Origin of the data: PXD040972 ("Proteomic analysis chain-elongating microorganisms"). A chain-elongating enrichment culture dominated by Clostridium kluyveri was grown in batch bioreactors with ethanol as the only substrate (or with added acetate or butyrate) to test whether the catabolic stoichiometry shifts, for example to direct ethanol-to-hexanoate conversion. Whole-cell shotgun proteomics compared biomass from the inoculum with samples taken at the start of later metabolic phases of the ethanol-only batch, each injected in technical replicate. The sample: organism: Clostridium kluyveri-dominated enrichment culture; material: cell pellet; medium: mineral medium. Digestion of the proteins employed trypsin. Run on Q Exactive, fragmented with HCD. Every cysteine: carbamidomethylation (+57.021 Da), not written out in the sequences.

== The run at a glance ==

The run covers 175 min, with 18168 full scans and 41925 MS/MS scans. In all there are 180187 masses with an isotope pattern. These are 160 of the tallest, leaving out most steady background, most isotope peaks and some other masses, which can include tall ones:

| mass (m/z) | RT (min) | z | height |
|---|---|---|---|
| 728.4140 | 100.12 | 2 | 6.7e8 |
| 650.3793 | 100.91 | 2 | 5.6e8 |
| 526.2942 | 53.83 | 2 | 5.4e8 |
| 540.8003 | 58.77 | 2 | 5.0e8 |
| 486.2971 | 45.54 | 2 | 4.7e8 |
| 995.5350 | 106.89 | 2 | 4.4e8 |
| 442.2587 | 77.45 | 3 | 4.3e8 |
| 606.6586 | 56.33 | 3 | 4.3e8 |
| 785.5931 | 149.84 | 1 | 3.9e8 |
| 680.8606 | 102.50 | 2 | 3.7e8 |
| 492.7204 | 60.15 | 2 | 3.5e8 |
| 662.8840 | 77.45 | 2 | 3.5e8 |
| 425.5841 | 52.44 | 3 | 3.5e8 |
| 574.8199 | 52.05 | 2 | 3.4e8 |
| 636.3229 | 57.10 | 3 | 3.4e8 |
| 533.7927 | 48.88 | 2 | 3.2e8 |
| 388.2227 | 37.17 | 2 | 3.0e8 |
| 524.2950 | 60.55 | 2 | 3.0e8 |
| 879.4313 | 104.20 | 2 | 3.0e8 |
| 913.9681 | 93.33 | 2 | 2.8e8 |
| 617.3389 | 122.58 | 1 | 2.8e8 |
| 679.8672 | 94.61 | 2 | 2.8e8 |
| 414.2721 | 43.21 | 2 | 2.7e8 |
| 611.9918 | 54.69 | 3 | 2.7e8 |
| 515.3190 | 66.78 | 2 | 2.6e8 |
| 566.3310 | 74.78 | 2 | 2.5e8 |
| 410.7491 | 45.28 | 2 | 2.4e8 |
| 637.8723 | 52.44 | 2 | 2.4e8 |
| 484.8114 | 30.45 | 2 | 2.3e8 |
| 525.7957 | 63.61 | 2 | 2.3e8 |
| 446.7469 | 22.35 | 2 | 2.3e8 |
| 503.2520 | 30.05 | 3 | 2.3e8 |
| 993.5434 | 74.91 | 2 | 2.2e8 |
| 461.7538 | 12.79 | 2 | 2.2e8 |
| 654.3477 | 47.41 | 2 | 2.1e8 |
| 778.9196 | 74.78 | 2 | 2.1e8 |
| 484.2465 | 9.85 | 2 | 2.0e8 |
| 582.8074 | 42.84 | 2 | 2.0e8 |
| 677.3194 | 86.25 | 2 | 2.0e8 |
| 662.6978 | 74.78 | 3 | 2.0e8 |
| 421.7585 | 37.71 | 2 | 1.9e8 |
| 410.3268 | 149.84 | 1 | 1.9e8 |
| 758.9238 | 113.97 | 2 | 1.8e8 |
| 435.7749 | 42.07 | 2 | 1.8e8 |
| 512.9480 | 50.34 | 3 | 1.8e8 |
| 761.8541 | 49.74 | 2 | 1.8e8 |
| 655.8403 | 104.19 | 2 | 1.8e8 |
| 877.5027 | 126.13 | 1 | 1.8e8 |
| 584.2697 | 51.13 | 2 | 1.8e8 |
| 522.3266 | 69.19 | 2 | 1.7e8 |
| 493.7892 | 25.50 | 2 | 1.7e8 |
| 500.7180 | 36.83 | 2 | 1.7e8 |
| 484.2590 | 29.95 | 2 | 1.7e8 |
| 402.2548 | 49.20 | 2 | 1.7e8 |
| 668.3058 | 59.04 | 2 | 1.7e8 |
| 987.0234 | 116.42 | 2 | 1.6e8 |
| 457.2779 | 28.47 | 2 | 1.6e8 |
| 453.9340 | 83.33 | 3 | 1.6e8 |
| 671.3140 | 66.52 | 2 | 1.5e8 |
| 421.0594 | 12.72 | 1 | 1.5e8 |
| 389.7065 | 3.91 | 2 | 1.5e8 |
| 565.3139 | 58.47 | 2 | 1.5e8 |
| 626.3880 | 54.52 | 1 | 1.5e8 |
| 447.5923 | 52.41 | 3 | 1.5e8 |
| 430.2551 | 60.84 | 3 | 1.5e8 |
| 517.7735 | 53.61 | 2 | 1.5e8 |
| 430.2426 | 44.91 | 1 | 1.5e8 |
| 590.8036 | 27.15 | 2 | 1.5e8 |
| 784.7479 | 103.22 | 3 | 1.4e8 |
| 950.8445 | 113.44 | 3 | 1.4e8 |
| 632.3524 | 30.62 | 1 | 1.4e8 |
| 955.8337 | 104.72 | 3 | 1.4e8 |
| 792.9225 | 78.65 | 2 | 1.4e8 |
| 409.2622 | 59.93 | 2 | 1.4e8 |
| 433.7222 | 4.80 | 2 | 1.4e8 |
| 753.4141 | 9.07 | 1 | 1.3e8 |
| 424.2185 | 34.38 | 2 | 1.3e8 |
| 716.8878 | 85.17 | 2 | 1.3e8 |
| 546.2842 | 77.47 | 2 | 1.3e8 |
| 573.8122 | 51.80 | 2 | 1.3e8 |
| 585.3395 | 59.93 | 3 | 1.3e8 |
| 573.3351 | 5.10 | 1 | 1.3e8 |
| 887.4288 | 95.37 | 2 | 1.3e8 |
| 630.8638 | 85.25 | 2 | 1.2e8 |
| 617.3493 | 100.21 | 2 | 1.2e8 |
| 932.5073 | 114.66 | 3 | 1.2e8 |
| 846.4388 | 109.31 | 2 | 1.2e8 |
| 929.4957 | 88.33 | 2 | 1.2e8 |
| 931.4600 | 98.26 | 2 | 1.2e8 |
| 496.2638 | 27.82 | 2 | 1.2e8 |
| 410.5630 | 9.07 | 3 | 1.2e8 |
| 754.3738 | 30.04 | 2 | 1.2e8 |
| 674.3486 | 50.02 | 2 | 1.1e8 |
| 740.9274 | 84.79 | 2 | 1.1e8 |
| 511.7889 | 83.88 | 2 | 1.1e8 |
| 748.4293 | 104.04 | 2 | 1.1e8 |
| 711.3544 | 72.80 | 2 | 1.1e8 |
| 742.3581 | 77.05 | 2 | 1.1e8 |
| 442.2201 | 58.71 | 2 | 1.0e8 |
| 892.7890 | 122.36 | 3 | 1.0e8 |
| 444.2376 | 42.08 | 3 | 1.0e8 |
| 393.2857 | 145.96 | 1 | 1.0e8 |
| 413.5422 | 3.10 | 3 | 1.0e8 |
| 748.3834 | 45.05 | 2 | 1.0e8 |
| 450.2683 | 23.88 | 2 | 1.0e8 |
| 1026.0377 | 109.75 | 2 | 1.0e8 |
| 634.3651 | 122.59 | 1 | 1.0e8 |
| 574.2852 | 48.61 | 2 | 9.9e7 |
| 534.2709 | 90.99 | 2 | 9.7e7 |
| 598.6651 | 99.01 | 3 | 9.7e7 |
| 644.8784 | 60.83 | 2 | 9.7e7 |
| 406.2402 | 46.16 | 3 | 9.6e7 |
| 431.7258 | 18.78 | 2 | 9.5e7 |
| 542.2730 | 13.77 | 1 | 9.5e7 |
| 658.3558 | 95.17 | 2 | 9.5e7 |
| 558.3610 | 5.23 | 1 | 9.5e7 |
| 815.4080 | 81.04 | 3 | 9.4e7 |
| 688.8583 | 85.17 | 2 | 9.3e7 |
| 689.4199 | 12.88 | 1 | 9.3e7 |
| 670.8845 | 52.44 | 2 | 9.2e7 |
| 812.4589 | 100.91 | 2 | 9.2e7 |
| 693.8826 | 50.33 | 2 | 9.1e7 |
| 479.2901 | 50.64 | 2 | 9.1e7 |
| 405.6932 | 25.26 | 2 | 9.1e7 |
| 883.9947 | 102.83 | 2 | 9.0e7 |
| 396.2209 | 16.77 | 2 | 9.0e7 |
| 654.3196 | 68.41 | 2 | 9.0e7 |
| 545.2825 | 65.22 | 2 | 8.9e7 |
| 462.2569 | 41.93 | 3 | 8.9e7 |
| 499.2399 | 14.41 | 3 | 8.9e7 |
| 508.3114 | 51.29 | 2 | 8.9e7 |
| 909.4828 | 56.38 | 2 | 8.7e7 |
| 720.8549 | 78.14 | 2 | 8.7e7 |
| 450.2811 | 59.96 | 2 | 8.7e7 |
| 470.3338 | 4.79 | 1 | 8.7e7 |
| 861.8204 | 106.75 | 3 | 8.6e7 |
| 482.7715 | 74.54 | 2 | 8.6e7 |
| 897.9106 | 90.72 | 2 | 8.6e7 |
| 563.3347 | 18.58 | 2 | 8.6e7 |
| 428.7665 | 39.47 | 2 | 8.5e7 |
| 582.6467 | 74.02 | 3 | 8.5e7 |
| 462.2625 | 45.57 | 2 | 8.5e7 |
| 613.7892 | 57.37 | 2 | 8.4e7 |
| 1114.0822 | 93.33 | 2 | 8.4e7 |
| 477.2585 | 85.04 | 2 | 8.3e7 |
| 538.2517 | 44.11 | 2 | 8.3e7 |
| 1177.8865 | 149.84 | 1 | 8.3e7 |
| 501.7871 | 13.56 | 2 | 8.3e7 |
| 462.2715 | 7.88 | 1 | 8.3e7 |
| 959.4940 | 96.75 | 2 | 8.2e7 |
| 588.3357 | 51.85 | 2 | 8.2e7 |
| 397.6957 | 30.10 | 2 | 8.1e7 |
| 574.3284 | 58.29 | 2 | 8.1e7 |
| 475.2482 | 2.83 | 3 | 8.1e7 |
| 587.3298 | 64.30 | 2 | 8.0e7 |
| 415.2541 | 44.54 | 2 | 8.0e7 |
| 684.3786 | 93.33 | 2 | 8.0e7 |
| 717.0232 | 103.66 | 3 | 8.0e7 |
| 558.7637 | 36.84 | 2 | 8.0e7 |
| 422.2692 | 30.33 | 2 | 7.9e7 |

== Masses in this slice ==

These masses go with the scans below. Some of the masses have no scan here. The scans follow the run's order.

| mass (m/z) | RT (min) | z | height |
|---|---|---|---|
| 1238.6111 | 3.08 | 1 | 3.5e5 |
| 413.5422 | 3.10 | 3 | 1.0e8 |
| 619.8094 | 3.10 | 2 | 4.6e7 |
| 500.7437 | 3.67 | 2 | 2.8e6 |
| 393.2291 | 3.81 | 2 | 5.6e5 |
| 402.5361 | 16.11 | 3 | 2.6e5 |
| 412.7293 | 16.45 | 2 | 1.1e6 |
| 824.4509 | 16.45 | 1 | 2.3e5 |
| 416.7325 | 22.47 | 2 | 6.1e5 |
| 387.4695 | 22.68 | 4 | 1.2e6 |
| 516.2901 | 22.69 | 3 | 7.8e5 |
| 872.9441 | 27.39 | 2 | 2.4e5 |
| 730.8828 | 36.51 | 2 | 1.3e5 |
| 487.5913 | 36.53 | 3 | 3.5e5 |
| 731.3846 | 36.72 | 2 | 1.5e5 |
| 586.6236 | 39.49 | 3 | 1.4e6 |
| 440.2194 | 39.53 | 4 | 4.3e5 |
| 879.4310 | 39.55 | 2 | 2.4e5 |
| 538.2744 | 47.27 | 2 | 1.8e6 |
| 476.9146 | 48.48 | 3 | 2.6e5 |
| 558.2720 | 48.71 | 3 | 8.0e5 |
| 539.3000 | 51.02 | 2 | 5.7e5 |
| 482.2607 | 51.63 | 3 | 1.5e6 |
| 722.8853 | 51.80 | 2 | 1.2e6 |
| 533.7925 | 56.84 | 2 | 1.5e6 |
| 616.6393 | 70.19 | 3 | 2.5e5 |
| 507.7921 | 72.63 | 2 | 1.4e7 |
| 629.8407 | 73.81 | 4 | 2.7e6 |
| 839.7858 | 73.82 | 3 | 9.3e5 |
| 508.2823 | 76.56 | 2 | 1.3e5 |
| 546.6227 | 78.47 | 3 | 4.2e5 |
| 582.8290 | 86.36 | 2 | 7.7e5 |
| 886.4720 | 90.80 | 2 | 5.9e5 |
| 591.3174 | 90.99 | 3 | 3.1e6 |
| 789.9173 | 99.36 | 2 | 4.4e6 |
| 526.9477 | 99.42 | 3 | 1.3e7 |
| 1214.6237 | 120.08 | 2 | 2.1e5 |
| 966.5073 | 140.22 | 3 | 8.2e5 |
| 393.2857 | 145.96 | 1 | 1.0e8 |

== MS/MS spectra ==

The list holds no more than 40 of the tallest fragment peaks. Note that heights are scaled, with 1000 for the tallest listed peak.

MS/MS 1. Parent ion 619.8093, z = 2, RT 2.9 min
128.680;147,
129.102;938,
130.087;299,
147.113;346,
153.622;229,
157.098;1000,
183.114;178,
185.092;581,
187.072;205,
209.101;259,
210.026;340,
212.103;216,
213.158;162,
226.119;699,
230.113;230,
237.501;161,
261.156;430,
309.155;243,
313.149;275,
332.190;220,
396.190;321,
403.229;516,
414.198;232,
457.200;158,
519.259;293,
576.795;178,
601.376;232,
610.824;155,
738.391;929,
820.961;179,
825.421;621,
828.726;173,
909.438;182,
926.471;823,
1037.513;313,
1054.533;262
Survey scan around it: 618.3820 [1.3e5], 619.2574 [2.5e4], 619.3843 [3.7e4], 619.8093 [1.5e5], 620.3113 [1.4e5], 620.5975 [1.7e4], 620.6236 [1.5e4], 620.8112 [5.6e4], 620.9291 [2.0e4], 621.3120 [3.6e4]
Fragment ions:
mz,ion
147.113,y(1) +K
261.156,y(2) +N
332.190,y(3) +A
403.229,y(4) +A
738.391,y(7) +PTH
825.421,y(8) +S
926.471,y(9) +T
1054.533,y(10) +Q
185.092,b(2) +SP
313.149,b(3) +Q
414.198,b(4) +T
129.102,y(1)-H2O
130.087,y(1)-NH3
909.438,y(9)-NH3
1037.513,y(10)-NH3
519.259,y(10)-NH3 2+
396.190,b(4)-H2O
157.098,a(2)
212.103,internal-QT-H2O
226.119,internal-PQ
230.113,internal-QT
Best match: SPQTSPTHAANK (0.99)

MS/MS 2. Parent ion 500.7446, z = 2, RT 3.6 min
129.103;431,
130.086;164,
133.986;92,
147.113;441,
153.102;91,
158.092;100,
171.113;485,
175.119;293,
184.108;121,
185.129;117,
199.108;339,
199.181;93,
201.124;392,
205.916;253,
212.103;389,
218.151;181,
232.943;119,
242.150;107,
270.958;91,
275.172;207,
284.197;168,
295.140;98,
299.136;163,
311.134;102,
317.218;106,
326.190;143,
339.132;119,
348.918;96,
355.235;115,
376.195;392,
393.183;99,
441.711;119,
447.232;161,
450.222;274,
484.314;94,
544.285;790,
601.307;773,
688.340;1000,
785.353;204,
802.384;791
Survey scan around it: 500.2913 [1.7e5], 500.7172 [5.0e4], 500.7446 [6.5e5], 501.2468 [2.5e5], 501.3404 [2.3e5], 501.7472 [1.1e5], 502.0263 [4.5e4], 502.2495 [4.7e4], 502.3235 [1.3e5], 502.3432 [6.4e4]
Fragment ions:
mz,ion
175.119,y(1) +R
376.195,y(4) +GGS
447.232,y(5) +A
544.285,y(6) +P
601.307,y(7) +G
688.340,y(8) +S
802.384,y(9) +N
450.222,y(10) 2+ +P
199.108,b(2) +TP
158.092,y(1)-NH3
785.353,y(9)-NH3
393.183,y(9)-NH3 2+
441.711,y(10)-NH3 2+
295.140,b(3)-H2O
171.113,a(2)
184.108,internal-PN-CO
212.103,internal-PN
299.136,internal-PNS
Best match: TPNSGPAGGSR (0.99)

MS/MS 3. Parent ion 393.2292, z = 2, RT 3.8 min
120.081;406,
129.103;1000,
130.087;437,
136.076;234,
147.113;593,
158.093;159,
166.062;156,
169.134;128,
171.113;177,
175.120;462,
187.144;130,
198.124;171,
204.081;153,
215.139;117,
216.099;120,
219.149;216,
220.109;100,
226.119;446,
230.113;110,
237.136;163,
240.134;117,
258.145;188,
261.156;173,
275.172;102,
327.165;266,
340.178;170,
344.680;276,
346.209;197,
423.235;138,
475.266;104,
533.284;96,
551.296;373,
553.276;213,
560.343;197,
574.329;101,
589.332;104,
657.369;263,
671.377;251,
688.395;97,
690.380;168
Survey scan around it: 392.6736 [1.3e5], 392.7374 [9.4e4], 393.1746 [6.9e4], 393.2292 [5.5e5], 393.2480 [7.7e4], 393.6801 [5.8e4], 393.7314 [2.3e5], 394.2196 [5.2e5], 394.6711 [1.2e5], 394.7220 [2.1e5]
Fragment ions:
mz,ion
147.113,y(1) +K
275.172,y(2) +Q
346.209,y(3) +A
560.343,y(5) +TL
688.395,y(6) +Q
226.119,b(2) +PQ
327.165,b(3) +T
129.103,y(1)-H2O
130.087,y(1)-NH3
258.145,y(2)-NH3
671.377,y(6)-NH3
198.124,a(2)
Best match: PQTLAQK (0.99)

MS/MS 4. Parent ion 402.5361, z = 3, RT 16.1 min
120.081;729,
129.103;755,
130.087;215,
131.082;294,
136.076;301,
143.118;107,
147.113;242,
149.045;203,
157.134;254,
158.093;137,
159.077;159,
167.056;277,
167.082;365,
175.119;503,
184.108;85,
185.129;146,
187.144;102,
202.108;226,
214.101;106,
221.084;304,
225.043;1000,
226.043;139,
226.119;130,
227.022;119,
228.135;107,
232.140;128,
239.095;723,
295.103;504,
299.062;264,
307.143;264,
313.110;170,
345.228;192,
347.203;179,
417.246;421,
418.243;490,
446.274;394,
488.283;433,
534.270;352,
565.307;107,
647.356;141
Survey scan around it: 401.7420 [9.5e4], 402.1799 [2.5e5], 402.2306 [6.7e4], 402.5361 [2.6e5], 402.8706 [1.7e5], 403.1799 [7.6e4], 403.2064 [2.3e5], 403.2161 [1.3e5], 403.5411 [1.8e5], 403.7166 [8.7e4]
Fragment ions:
mz,ion
175.119,y(1) +R
232.140,y(2) +G
345.228,y(3) +L
446.274,y(4) +T
158.093,y(1)-NH3
Best match: QMAADN[+0.9840]KTLGR (0.50) or Q[+0.9840]MAADNKTLGR (0.05)
Same sequence; the site is what is uncertain.

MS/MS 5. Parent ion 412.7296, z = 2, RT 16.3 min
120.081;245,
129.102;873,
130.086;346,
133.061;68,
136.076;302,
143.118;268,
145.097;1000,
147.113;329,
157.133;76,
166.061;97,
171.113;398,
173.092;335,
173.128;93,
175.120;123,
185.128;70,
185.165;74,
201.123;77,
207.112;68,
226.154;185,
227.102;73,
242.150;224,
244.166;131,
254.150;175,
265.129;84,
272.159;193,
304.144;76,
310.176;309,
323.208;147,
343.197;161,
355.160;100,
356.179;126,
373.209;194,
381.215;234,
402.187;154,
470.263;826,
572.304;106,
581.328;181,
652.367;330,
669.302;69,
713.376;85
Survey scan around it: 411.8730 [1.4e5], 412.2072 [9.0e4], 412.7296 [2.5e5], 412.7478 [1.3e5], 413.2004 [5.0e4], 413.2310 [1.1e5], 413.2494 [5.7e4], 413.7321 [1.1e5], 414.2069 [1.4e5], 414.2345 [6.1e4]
Fragment ions:
mz,ion
147.113,y(1) +K
310.176,y(2) +Y
381.215,y(3) +A
581.328,y(5) +SI
652.367,y(6) +A
173.092,b(2) +TA
129.102,y(1)-H2O
130.086,y(1)-NH3
145.097,a(2)
254.150,internal-ASI-H2O
272.159,internal-ASI
343.197,internal-AASI
136.076,Y immonium
Best match: TAASIAYK (0.99)

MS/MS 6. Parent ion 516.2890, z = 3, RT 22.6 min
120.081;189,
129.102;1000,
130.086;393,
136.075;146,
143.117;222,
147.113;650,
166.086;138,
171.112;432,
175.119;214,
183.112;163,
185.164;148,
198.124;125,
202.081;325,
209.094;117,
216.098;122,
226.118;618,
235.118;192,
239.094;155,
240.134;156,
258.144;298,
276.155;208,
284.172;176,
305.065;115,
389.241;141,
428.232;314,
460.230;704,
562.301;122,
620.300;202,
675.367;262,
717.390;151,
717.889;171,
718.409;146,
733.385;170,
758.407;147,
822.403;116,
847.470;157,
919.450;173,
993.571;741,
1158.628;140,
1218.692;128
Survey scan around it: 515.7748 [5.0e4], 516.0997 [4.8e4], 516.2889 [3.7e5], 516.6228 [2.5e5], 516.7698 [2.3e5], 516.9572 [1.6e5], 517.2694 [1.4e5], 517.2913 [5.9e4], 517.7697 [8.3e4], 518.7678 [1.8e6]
Fragment ions:
mz,ion
147.113,y(1) +K
276.155,y(2) +E
389.241,y(3) +L
993.571,y(8)
1218.692,y(10) +PQ
717.390,y(13) 2+ +GAS
171.112,b(2) +IG
1158.628,b(11)
129.102,y(1)-H2O
130.086,y(1)-NH3
258.144,y(2)-H2O
143.117,a(2)
216.098,internal-GAS
460.230,internal-PQPH
717.889,y(13) 2+ iso1
Best match: IGASPQPHKEILEK (0.99)

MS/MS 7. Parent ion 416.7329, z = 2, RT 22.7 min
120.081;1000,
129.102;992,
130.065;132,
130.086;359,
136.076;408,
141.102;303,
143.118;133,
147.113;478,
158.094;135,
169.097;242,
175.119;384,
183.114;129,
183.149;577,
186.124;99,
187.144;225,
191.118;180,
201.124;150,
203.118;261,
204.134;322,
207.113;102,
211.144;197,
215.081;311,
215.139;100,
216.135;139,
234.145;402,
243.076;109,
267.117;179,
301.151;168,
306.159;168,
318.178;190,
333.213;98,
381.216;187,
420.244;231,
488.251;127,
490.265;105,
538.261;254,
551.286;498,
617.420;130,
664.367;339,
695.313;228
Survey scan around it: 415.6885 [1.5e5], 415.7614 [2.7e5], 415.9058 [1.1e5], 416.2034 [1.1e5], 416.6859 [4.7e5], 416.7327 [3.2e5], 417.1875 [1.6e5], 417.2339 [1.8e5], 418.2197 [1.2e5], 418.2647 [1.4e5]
Fragment ions:
mz,ion
147.113,y(1) +K
234.145,y(2) +S
333.213,y(3) +V
420.244,y(4) +S
551.286,y(5) +M
664.367,y(6) +I
381.216,y(7) 2+ +P
169.097,b(2) +AP
129.102,y(1)-H2O
130.086,y(1)-NH3
216.135,y(2)-H2O
141.102,a(2)
Best match: APIMSVSK (0.99)

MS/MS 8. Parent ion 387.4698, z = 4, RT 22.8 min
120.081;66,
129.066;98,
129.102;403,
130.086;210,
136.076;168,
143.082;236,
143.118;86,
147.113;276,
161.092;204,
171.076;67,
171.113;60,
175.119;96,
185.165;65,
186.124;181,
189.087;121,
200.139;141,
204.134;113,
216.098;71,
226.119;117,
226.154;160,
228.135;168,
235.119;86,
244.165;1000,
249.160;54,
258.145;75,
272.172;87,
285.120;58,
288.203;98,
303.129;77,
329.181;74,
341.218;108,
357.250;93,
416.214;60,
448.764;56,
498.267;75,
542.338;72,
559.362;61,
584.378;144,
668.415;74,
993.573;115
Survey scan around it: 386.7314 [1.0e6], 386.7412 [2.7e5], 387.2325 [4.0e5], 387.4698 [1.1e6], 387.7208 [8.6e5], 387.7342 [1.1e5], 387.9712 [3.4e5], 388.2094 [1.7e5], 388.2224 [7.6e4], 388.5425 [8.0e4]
Same neutral mass as scan 6, in a different charge state and at about the same time. Recurring here: that scan's b(2), y(1) and y(8).
Fragment ions:
mz,ion
147.113,y(1) +K
448.764,y(7) 2+
993.573,y(8) +P
171.113,b(2) +IG
329.181,b(4) +AS
129.102,y(1)-H2O
130.086,y(1)-NH3
258.145,y(2)-H2O
143.118,a(2)
Best match: IGASPQPHKEILEK (0.90)

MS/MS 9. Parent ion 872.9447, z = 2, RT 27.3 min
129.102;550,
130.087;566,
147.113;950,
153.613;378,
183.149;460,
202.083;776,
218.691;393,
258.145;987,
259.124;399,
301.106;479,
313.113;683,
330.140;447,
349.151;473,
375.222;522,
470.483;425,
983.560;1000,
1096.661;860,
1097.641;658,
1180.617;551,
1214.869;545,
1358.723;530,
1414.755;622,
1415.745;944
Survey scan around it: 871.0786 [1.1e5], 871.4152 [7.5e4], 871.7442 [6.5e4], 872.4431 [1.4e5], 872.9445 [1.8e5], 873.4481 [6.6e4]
Fragment ions:
mz,ion
147.113,y(1) +K
375.222,y(3) +VE
983.560,y(8)
1096.661,y(9) +I
1414.755,y(12) +GTC
202.083,b(2) +SN
330.140,b(3) +Q
129.102,y(1)-H2O
130.087,y(1)-NH3
258.145,y(2)-H2O
259.124,y(2)-NH3
313.113,b(3)-NH3
Best match: SNQGTCINQRPIVEK selected as M+1 (0.90)

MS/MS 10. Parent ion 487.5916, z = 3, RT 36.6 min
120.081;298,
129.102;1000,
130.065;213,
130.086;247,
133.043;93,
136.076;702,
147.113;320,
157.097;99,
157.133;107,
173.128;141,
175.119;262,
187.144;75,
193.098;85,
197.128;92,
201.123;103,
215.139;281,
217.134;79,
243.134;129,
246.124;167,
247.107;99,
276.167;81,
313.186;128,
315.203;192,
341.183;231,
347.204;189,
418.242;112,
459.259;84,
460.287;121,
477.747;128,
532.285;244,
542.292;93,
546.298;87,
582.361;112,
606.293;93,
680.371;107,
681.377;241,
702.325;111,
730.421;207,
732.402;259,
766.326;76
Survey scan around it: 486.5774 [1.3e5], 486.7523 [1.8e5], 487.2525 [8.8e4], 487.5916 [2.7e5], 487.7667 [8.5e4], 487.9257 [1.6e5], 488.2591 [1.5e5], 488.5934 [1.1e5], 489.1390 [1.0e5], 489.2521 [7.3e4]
Fragment ions:
mz,ion
147.113,y(1) +K
315.203,y(3) +PA
459.259,y(5) +GS
606.293,y(6) +M[+15.9949]
766.326,y(7) +C
582.361,b(6)
129.102,y(1)-H2O
130.086,y(1)-NH3
201.123,y(2)-NH3
542.292,y(6)-CH4SO
702.325,y(7)-CH4SO
133.043,C(cam) immonium
Best match: KIPSGVLCM[+15.9949]GSPAK (0.90)

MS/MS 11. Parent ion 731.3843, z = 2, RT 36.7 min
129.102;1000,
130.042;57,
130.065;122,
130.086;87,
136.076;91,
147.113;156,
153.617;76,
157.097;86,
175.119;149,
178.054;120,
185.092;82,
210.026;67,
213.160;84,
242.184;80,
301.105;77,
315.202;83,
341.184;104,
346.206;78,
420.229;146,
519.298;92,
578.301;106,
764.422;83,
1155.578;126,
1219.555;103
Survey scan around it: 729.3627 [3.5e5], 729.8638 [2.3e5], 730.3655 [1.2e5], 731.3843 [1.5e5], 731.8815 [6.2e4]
Fragment ions:
mz,ion
147.113,y(1) +K
315.202,y(3) +PA
242.184,b(2) +KI
129.102,y(1)-H2O
130.086,y(1)-NH3
1155.578,y(12)-CH4SO
Best match: KIPSGVLCM[+15.9949]GSPAK selected as M+1 (0.60)

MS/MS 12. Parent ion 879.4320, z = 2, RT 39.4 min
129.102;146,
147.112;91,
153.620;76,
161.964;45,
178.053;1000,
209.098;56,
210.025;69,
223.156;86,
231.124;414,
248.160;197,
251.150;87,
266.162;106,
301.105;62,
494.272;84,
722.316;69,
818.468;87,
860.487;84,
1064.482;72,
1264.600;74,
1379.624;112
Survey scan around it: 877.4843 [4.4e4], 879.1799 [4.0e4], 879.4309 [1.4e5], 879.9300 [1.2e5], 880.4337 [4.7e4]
Fragment ions:
mz,ion
147.112,y(1) +K
248.160,y(2) +T
722.316,y(6)
1064.482,y(9) +NDI
1264.600,y(11) +SI
1379.624,y(12) +D
266.162,b(2) +KH
494.272,b(4) +ID
129.102,y(1)-H2O
Best match: KHIDSINDITEEDTK (0.99)

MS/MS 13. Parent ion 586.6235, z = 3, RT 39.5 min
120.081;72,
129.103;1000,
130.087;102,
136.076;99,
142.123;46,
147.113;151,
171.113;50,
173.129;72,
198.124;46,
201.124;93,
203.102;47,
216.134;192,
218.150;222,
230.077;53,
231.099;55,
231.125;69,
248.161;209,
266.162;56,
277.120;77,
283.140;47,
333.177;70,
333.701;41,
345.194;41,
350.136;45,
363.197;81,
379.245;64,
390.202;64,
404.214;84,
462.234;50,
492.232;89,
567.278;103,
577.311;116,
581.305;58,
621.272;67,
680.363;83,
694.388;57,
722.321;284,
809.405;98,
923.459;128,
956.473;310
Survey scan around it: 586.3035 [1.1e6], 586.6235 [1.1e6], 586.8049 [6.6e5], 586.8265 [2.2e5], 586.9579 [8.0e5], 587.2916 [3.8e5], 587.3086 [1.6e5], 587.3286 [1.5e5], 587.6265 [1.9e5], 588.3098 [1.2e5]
Same neutral mass as scan 12, in a different charge state and at about the same time. Recurring here: scan 12's b(2), y(1), y(2) and y(6).
Fragment ions:
mz,ion
147.113,y(1) +K
248.161,y(2) +T
492.232,y(4) +ED
621.272,y(5) +E
722.321,y(6) +T
266.162,b(2) +KH
379.245,b(3) +I
581.305,b(5) +DS
694.388,b(6) +I
923.459,b(8) +ND
462.234,b(8) 2+
129.103,y(1)-H2O
130.087,y(1)-NH3
Best match: KHIDSINDITEEDTK (0.99)

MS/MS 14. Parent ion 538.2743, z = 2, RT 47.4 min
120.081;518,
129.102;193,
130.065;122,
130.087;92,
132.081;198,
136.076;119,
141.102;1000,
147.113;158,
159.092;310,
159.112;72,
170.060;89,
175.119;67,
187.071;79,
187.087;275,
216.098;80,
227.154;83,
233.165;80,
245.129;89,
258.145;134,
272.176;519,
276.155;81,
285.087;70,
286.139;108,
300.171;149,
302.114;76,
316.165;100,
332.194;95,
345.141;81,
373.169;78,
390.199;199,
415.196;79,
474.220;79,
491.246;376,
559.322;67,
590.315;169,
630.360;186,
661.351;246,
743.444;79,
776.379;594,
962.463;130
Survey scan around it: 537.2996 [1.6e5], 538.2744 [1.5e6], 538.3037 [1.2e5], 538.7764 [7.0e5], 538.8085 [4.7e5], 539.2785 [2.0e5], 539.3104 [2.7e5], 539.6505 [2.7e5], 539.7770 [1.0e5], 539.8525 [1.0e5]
Fragment ions:
mz,ion
147.113,y(1) +K
276.155,y(2) +E
390.199,y(3) +N
491.246,y(4) +T
590.315,y(5) +V
661.351,y(6) +A
776.379,y(7) +D
962.463,y(8) +W
300.171,b(2) +LW
415.196,b(3) +D
129.102,y(1)-H2O
130.087,y(1)-NH3
258.145,y(2)-H2O
373.169,y(3)-NH3
474.220,y(4)-NH3
272.176,a(2)
187.071,internal-DA
216.098,internal-TN
286.139,internal-DAV
302.114,internal-WD
345.141,internal-TNE
159.092,W immonium
Best match: LWDAVTNEK (0.99)

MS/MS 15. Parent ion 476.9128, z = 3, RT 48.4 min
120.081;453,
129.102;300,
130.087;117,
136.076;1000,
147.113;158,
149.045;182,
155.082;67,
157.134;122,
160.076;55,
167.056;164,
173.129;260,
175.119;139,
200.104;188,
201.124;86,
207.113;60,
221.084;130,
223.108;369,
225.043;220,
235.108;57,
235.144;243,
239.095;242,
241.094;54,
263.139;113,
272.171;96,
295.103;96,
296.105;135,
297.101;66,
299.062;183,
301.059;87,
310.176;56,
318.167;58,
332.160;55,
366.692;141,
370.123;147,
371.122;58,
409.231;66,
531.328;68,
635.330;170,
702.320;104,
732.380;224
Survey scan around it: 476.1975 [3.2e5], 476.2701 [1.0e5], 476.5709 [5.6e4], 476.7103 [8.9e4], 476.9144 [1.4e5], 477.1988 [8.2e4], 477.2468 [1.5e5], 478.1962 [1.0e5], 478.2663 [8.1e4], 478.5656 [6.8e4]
Fragment ions:
mz,ion
175.119,y(1) +R
272.171,y(2) +P
409.231,y(3) +H
635.330,y(5) +PE
318.167,y(5) 2+
732.380,y(6) +P
366.692,y(6) 2+
263.139,b(2) +VY
332.160,b(3)-H2O
235.144,a(2)
136.076,Y immonium
Best match: VYSIYAPPEHPR (0.99)

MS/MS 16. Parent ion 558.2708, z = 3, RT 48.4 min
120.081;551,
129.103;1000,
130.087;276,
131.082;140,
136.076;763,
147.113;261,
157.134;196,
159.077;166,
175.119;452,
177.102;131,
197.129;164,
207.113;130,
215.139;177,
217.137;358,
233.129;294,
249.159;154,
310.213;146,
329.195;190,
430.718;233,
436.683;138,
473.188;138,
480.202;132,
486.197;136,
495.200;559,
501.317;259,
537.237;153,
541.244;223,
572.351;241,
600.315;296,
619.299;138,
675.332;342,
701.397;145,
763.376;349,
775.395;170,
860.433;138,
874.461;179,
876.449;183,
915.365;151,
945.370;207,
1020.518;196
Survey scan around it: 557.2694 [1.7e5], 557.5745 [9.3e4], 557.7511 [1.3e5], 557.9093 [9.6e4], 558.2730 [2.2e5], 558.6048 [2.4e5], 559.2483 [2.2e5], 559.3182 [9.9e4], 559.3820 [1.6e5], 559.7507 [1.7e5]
Fragment ions:
mz,ion
175.119,y(1) +R
501.317,y(5)
572.351,y(6) +A
701.397,y(7) +E
1020.518,y(10) +TSM
159.077,b(2) +TG
131.082,a(2)
Best match: TGDEIHTSMEAGAVVR (0.90)

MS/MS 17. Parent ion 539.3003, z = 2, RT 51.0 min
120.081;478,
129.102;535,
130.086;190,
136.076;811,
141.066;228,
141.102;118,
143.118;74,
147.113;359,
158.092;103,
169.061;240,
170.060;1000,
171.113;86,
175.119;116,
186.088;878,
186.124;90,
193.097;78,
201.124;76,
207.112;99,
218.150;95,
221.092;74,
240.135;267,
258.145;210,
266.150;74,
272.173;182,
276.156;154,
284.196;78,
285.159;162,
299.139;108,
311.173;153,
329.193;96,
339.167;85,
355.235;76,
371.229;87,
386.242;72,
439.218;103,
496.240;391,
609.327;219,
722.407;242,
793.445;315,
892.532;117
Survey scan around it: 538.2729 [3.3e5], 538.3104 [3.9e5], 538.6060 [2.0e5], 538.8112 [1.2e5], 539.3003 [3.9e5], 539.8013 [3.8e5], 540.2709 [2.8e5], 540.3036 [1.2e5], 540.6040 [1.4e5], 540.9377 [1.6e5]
Fragment ions:
mz,ion
147.113,y(1) +K
276.156,y(2) +E
439.218,y(3) +Y
496.240,y(4) +G
609.327,y(5) +I
722.407,y(6) +L
793.445,y(7) +A
186.088,b(2) +AN
285.159,b(3) +V
129.102,y(1)-H2O
130.086,y(1)-NH3
258.145,y(2)-H2O
169.061,b(2)-NH3
339.167,b(4)-NH3
158.092,a(2)
143.118,internal-VA-CO
171.113,internal-VA
193.097,internal-GY-CO
221.092,internal-GY
284.196,internal-VAL
355.235,internal-ALIG
136.076,Y immonium
Best match: ANVALIGYEK (0.99)

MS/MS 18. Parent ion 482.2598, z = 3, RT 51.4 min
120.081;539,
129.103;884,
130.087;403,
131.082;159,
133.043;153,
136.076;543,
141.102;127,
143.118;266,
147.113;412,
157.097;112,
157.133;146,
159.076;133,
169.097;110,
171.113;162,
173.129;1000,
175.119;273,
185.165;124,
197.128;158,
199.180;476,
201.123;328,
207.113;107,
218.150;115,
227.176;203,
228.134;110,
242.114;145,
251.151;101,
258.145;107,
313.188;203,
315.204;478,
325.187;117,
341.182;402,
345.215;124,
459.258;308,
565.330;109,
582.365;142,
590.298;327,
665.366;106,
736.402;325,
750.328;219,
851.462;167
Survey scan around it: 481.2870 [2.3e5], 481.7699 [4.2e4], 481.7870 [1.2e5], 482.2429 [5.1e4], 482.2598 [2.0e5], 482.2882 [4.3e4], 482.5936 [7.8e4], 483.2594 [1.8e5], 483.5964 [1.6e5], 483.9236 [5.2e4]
Compared with scan 10, this peptide measures about 16.00 Da lighter. Recurring here: scan 10's b(6), y(1), y(3) and y(5). Shifted by that mass: that scan's y(6) to 590.298, y(7) to 750.328.
Fragment ions:
mz,ion
147.113,y(1) +K
218.150,y(2) +A
315.204,y(3) +P
459.258,y(5) +GS
590.298,y(6) +M
750.328,y(7) +C
582.365,b(6)
129.103,y(1)-H2O
130.087,y(1)-NH3
201.123,y(2)-NH3
565.330,b(6)-NH3
242.114,internal-PSG
341.182,internal-PSGV
133.043,C(cam) immonium
Best match: KIPSGVLCMGSPAK (0.99)

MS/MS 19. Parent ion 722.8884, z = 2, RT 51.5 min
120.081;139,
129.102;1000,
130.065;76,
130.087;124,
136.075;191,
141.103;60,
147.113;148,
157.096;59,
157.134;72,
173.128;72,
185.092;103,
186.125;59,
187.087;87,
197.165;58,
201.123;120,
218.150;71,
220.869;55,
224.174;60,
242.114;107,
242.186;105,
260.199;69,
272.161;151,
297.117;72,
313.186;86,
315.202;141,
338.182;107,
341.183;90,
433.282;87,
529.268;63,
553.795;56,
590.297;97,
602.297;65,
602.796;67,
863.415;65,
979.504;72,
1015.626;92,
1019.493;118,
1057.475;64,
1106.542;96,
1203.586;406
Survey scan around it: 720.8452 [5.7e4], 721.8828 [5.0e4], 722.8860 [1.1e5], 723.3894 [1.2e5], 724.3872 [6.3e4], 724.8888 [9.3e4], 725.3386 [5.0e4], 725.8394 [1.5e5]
Same neutral mass as scan 18, in a different charge state and at about the same time. Recurring here: scan 18's y(1), y(2), y(3) and y(6).
Fragment ions:
mz,ion
147.113,y(1) +K
218.150,y(2) +A
315.202,y(3) +P
590.297,y(6) +MGS
863.415,y(8) +LC
1019.493,y(10) +GV
1106.542,y(11) +S
1203.586,y(12) +P
602.297,y(12) 2+
242.186,b(2) +KI
129.102,y(1)-H2O
130.087,y(1)-NH3
201.123,y(2)-NH3
224.174,b(2)-H2O
242.114,internal-PSG
341.183,internal-PSGV
602.796,y(12) 2+ iso1
Best match: KIPSGVLCMGSPAK (0.99)

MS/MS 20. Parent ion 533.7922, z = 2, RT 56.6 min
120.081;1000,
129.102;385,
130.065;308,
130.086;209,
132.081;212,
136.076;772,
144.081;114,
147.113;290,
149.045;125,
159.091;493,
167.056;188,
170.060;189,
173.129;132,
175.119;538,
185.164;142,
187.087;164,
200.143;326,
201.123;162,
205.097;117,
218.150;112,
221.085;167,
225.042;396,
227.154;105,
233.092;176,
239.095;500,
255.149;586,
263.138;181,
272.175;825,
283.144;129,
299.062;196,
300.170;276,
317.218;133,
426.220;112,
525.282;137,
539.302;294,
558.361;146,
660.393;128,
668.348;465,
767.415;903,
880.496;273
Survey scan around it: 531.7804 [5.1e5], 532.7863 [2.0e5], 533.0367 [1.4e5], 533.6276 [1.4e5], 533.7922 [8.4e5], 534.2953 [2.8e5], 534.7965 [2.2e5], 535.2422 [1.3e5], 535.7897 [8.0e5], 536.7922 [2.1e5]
Fragment ions:
mz,ion
175.119,y(1) +R
426.220,y(3) +NH
539.302,y(4) +L
668.348,y(5) +E
767.415,y(6) +V
880.496,y(7) +L
300.170,b(2) +WL
272.175,a(2)
525.282,precursor-NH3 2+
159.091,W immonium
Best match: WLVELNHR (0.99)

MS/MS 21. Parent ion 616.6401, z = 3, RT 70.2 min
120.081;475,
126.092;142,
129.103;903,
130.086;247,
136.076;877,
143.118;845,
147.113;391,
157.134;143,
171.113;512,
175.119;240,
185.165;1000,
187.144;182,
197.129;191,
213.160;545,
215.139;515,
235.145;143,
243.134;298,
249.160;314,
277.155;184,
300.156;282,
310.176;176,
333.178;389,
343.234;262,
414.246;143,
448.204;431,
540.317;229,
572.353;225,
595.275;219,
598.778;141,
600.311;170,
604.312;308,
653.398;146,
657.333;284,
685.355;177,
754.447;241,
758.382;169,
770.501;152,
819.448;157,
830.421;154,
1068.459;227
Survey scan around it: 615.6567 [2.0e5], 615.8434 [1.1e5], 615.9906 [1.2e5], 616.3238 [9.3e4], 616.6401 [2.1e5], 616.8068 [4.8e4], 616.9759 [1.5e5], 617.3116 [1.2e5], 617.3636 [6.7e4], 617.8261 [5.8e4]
Fragment ions:
mz,ion
147.113,y(1) +K
333.178,y(3) +GE
448.204,y(4) +N[+0.9840]
595.275,y(5) +F
1068.459,y(10)
598.778,y(11) 2+ +K
213.160,b(2) +VI
758.382,b(13) 2+
129.103,y(1)-H2O
130.086,y(1)-NH3
185.165,a(2)
120.081,F immonium
136.076,Y immonium
Best match: VIIYYKDDATAFN[+0.9840]GEK (0.90)

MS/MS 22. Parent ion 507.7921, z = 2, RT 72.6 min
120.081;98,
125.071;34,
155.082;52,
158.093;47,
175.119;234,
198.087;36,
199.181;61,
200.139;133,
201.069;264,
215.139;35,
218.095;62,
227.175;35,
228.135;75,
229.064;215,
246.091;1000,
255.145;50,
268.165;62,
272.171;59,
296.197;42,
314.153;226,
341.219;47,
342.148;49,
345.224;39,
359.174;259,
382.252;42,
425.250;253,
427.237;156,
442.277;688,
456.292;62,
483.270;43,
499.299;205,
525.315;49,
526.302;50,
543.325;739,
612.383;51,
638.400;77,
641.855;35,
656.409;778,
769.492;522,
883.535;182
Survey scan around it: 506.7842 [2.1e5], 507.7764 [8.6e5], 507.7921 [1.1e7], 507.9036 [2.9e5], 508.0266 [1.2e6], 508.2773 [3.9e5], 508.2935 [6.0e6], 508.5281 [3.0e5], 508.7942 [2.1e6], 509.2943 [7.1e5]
Fragment ions:
mz,ion
175.119,y(1) +R
345.224,y(3) +GL
442.277,y(4) +P
543.325,y(5) +T
656.409,y(6) +L
769.492,y(7) +L
883.535,y(8) +N
246.091,b(2) +MN
359.174,b(3) +L
158.093,y(1)-NH3
425.250,y(4)-NH3
525.315,y(5)-H2O
526.302,y(5)-NH3
638.400,y(6)-H2O
229.064,b(2)-NH3
342.148,b(3)-NH3
218.095,a(2)
155.082,internal-PG
199.181,internal-LL-CO
200.139,internal-NL-CO
215.139,internal-LT
227.175,internal-LL
228.135,internal-NL
268.165,internal-PGL
341.219,internal-NLL
Best match: MNLLTPGLR (0.99)

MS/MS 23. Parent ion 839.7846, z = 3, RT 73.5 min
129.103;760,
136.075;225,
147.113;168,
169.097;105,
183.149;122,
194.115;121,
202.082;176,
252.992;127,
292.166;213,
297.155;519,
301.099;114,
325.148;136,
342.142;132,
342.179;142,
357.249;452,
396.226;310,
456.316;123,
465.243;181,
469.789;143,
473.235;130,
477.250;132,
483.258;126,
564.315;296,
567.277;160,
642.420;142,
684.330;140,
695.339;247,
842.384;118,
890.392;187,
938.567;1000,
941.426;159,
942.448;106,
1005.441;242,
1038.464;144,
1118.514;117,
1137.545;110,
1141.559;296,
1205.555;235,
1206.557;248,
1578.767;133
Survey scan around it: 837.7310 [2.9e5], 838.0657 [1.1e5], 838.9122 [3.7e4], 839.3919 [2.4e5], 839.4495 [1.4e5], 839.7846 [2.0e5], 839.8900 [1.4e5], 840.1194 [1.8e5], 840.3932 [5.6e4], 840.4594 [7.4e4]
Fragment ions:
mz,ion
147.113,y(1) +K
357.249,y(3) +PL
456.316,y(4) +V
642.420,y(6) +VS
938.567,y(9) +PAQ
469.789,y(9) 2+
292.166,b(2) +YK
477.250,b(4) +GQ
1578.767,b(13)
129.103,y(1)-H2O
297.155,internal-PAQ
396.226,internal-VPAQ
483.258,internal-PAQVS
136.075,Y immonium
Best match: YKGQPYKENEELVPAQVSVPLK selected as M+1 (0.90)

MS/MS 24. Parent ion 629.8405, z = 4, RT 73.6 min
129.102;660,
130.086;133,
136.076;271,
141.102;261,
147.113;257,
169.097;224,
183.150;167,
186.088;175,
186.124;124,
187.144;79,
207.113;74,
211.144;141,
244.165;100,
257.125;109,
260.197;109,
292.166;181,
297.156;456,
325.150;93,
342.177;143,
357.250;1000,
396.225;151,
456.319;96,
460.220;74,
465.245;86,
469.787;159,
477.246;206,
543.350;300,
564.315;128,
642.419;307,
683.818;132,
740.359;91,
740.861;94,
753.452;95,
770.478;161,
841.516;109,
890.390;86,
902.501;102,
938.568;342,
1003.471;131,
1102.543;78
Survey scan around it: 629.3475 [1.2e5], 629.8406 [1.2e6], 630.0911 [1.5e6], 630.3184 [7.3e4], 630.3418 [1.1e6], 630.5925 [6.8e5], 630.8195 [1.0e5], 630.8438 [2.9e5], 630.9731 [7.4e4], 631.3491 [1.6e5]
Fragment ions:
mz,ion
147.113,y(1) +K
260.197,y(2) +L
357.250,y(3) +P
456.319,y(4) +V
543.350,y(5) +S
642.419,y(6) +V
770.478,y(7) +Q
841.516,y(8) +A
938.568,y(9) +P
469.787,y(9) 2+
292.166,b(2) +YK
477.246,b(4) +GQ
683.818,b(11) 2+
740.359,b(12) 2+ +L
129.102,y(1)-H2O
130.086,y(1)-NH3
753.452,y(7)-NH3
460.220,b(4)-NH3
141.102,internal-PA-CO
169.097,internal-PA
183.150,internal-PL-CO
186.088,internal-GQ
186.124,internal-KG
211.144,internal-PL
297.156,internal-PAQ
396.225,internal-VPAQ
136.076,Y immonium
740.861,b(12) 2+ iso1
Best match: YKGQPYKENEELVPAQVSVPLK (0.99)

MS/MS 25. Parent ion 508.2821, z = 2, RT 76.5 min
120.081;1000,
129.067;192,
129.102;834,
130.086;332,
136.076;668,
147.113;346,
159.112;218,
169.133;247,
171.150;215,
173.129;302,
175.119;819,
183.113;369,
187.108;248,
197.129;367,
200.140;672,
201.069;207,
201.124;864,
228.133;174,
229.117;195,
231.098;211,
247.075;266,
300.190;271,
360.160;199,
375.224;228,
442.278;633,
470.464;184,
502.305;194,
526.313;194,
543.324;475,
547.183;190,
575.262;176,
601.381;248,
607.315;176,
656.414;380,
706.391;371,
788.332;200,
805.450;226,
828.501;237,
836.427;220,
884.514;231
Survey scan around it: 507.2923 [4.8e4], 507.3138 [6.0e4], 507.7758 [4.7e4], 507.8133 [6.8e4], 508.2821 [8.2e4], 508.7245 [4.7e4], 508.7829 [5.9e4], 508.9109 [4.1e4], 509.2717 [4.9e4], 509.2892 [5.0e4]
Relative to scan 22, this peptide measures about 0.98 Da heavier. Recurring here: that scan's y(1), y(4), y(5) and y(6). Shifted by that mass: that scan's b(2) to 247.075, b(3) to 360.160, y(8) to 884.514.
Fragment ions:
mz,ion
175.119,y(1) +R
442.278,y(4) +PGL
543.324,y(5) +T
656.414,y(6) +L
884.514,y(8) +N[+0.9840]L
247.075,b(2) +MN[+0.9840]
360.160,b(3) +L
Best match: MN[+0.9840]LLTPGLR (0.99)

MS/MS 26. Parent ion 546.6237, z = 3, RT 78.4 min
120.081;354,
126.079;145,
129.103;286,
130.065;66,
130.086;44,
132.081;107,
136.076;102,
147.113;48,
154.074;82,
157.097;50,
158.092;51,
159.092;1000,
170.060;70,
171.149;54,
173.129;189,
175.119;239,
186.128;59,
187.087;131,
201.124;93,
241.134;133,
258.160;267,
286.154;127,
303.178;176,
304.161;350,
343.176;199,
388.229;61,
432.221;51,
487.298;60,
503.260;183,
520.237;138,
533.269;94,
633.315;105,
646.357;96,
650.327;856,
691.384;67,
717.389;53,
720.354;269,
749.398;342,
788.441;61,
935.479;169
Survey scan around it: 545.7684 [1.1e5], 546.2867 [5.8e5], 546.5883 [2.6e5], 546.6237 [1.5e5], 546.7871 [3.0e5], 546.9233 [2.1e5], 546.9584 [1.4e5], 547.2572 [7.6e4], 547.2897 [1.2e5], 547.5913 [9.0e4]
Fragment ions:
mz,ion
175.119,y(1) +R
304.161,y(2) +E
520.237,y(4) +TD
633.315,y(5) +I
720.354,y(6) +S
533.269,b(5)
646.357,b(6) +I
717.389,b(7) +A
158.092,y(1)-NH3
286.154,y(2)-H2O
258.160,b(2)-H2O
120.081,F immonium
Best match: KFDAAIASISITDER selected as M+1 (0.99)

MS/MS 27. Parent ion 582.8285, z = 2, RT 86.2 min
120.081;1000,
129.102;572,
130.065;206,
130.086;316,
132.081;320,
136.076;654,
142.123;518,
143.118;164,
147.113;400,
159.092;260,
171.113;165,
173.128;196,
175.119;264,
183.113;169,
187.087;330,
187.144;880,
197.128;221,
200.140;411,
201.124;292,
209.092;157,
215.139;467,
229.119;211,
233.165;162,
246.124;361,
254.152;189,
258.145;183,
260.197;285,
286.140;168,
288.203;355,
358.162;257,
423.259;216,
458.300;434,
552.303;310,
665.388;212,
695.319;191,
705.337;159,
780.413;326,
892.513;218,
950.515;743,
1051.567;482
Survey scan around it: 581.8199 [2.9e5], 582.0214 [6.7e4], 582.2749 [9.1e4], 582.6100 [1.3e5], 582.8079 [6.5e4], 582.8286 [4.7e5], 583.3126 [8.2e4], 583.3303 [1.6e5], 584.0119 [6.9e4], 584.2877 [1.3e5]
Fragment ions:
mz,ion
147.113,y(1) +K
260.197,y(2) +I
423.259,y(3) +Y
552.303,y(4) +E
665.388,y(5) +I
780.413,y(6) +D
950.515,y(8) +GL
1051.567,y(9) +T
215.139,b(2) +IT
129.102,y(1)-H2O
130.086,y(1)-NH3
197.128,b(2)-H2O
254.152,b(3)-H2O
187.144,a(2)
143.118,internal-GL-CO
171.113,internal-GL
201.124,internal-LD-CO
229.119,internal-LD
286.140,internal-GLD
358.162,internal-DIE
136.076,Y immonium
Best match: ITGLDIEYIK (0.99)

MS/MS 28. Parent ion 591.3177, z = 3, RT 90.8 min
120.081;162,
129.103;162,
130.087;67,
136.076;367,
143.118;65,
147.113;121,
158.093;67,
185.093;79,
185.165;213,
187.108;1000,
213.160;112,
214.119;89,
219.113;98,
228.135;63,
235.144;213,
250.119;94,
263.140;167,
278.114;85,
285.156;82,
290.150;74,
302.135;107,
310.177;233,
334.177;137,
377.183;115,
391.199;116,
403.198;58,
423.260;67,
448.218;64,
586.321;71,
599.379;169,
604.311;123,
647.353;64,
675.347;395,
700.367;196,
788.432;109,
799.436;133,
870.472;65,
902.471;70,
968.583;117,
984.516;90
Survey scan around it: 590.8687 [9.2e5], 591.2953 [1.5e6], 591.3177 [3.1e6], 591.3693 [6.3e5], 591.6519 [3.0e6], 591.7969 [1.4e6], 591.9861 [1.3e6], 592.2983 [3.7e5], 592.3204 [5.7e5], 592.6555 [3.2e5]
Fragment ions:
mz,ion
147.113,y(1) +K
310.177,y(2) +Y
423.260,y(3) +I
586.321,y(4) +Y
700.367,y(5) +N
799.436,y(6) +V
870.472,y(7) +A
984.516,y(8) +N
604.311,b(6)
675.347,b(7) +A
788.432,b(8) +I
902.471,b(9) +N
129.103,y(1)-H2O
130.087,y(1)-NH3
285.156,y(4)-NH3 2+
647.353,a(7)
290.150,internal-AFA
377.183,internal-VNY
391.199,internal-NYI
448.218,internal-AVNY
120.081,F immonium
136.076,Y immonium
Best match: KAFAEGAINAVNYIYK (0.99)

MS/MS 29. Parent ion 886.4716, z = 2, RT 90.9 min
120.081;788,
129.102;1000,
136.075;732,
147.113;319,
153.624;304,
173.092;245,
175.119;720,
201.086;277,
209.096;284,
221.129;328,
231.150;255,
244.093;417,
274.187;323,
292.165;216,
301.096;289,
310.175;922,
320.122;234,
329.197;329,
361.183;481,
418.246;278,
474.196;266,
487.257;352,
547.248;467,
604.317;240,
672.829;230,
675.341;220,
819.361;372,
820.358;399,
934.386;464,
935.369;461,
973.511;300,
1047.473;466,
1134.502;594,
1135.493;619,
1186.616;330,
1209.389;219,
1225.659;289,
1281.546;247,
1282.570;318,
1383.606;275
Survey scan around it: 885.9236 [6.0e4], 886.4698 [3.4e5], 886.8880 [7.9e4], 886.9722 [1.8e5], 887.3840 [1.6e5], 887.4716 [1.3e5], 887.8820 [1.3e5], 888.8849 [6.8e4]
The same neutral mass as scan 28, in a different charge state and at about the same time. Shared peaks include scan 28's b(6), b(7), y(1) and y(2).
Fragment ions:
mz,ion
147.113,y(1) +K
310.175,y(2) +Y
1225.659,y(11)
418.246,b(4)
604.317,b(6) +EG
675.341,b(7) +A
973.511,b(10) +INA
487.257,b(10) 2+
1186.616,b(12) +VN
129.102,y(1)-H2O
292.165,y(2)-H2O
329.197,b(3)-H2O
120.081,F immonium
136.075,Y immonium
Best match: KAFAEGAINAVNYIYK (0.99)

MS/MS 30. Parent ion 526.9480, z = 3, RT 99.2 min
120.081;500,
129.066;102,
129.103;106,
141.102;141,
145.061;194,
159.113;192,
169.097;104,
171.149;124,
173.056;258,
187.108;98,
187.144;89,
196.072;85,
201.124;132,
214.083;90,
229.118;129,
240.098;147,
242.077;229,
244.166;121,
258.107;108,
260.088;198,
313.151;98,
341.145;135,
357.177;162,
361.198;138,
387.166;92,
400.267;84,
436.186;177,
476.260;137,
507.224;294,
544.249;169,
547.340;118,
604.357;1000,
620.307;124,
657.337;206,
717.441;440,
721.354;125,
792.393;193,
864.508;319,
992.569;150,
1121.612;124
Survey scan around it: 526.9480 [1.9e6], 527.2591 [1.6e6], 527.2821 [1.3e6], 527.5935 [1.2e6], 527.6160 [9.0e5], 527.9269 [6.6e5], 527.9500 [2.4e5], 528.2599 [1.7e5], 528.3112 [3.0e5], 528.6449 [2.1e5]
Fragment ions:
mz,ion
244.166,y(2) +PK
400.267,y(3) +R
547.340,y(4) +F
604.357,y(5) +G
717.441,y(6) +I
864.508,y(7) +F
992.569,y(8) +Q
1121.612,y(9) +E
173.056,b(2) +DG
260.088,b(3) +S
129.103,y(1)-H2O
242.077,b(3)-H2O
341.145,b(4)-H2O
145.061,a(2)
159.113,internal-SV-CO
169.097,internal-SV-H2O
187.108,internal-SV
201.124,internal-VE-CO
229.118,internal-VE
240.098,internal-EQ-H2O
258.107,internal-EQ
357.177,internal-VEQ
361.198,internal-GFR
120.081,F immonium
Best match: DGSVVEQFIGFRPK (0.99)

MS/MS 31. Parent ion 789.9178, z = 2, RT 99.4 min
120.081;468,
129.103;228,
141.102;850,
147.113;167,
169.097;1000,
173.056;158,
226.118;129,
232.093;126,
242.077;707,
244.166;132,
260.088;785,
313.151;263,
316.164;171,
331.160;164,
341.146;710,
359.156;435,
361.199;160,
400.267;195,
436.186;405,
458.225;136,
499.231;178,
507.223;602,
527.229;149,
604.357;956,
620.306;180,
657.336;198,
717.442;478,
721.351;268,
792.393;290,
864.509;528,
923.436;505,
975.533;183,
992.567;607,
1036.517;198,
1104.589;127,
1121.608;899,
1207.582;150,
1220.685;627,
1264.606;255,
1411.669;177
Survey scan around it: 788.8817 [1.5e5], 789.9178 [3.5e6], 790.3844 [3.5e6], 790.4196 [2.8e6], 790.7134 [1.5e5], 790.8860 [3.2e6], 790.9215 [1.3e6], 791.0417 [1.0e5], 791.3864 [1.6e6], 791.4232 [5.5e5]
Same neutral mass as scan 30, in a different charge state and at about the same time. Recurring here: that scan's b(3), y(2), y(3), y(5), y(6), y(7), y(8) and y(9).
Fragment ions:
mz,ion
147.113,y(1) +K
244.166,y(2) +P
400.267,y(3) +R
604.357,y(5) +GF
717.442,y(6) +I
864.509,y(7) +F
992.567,y(8) +Q
1121.608,y(9) +E
1220.685,y(10) +V
173.056,b(2) +DG
260.088,b(3) +S
359.156,b(4) +V
458.225,b(5) +V
129.103,y(1)-H2O
975.533,y(8)-NH3
1104.589,y(9)-NH3
242.077,b(3)-H2O
341.146,b(4)-H2O
232.093,a(3)
331.160,a(4)
361.199,internal-GFR
120.081,F immonium
Best match: DGSVVEQFIGFRPK (0.99)

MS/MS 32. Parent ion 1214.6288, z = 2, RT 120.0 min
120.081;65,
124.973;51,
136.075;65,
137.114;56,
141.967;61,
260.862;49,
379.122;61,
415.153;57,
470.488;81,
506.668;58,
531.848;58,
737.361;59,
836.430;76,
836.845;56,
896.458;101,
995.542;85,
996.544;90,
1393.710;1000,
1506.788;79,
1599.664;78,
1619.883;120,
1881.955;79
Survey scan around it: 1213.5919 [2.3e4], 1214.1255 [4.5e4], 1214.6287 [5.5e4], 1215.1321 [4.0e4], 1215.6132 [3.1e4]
Fragment ions:
mz,ion
896.458,y(7)
995.542,y(8) +V
1393.710,y(12)
1506.788,y(13) +I
1619.883,y(14) +L
120.081,F immonium
136.075,Y immonium
996.544,y(8) iso1
Best match: VANNDFFLIPTAEVPVTNFYR selected as M+1 (0.85)

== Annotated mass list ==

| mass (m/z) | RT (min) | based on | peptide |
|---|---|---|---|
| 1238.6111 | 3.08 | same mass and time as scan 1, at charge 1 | SPQTSPTHAANK |
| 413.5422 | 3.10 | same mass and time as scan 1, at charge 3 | SPQTSPTHAANK |
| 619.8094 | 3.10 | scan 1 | SPQTSPTHAANK |
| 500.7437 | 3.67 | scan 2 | TPNSGPAGGSR |
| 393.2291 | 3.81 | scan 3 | PQTLAQK |
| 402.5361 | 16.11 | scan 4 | QMAADN[+0.9840]KTLGR (uncertain) |
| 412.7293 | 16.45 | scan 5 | TAASIAYK |
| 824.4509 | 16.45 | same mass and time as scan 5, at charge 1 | TAASIAYK |
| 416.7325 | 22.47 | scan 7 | APIMSVSK |
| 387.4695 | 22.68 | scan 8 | IGASPQPHKEILEK |
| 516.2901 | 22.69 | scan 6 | IGASPQPHKEILEK |
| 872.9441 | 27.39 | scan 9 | SNQGTCINQRPIVEK selected as M+1 |
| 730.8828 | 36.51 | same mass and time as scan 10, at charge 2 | KIPSGVLCM[+15.9949]GSPAK |
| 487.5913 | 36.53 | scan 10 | KIPSGVLCM[+15.9949]GSPAK |
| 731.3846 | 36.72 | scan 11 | KIPSGVLCM[+15.9949]GSPAK selected as M+1 (uncertain) |
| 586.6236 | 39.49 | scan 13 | KHIDSINDITEEDTK |
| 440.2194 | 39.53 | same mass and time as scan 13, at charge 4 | KHIDSINDITEEDTK |
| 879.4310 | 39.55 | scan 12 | KHIDSINDITEEDTK |
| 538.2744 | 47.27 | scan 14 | LWDAVTNEK |
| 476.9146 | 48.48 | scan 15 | VYSIYAPPEHPR |
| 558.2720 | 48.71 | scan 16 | TGDEIHTSMEAGAVVR |
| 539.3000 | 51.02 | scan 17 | ANVALIGYEK |
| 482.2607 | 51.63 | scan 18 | KIPSGVLCMGSPAK |
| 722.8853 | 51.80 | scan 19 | KIPSGVLCMGSPAK |
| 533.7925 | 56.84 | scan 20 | WLVELNHR |
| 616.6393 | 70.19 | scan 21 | VIIYYKDDATAFN[+0.9840]GEK |
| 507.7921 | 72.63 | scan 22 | MNLLTPGLR |
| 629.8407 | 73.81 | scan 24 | YKGQPYKENEELVPAQVSVPLK |
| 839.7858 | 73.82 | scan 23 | YKGQPYKENEELVPAQVSVPLK selected as M+1 |
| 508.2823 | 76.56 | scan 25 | MN[+0.9840]LLTPGLR |
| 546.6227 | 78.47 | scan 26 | KFDAAIASISITDER selected as M+1 |
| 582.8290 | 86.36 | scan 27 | ITGLDIEYIK |
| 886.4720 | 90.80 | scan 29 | KAFAEGAINAVNYIYK |
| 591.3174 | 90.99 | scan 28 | KAFAEGAINAVNYIYK |
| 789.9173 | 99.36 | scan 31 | DGSVVEQFIGFRPK |
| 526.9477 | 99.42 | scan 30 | DGSVVEQFIGFRPK |
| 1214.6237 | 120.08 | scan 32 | VANNDFFLIPTAEVPVTNFYR selected as M+1 |
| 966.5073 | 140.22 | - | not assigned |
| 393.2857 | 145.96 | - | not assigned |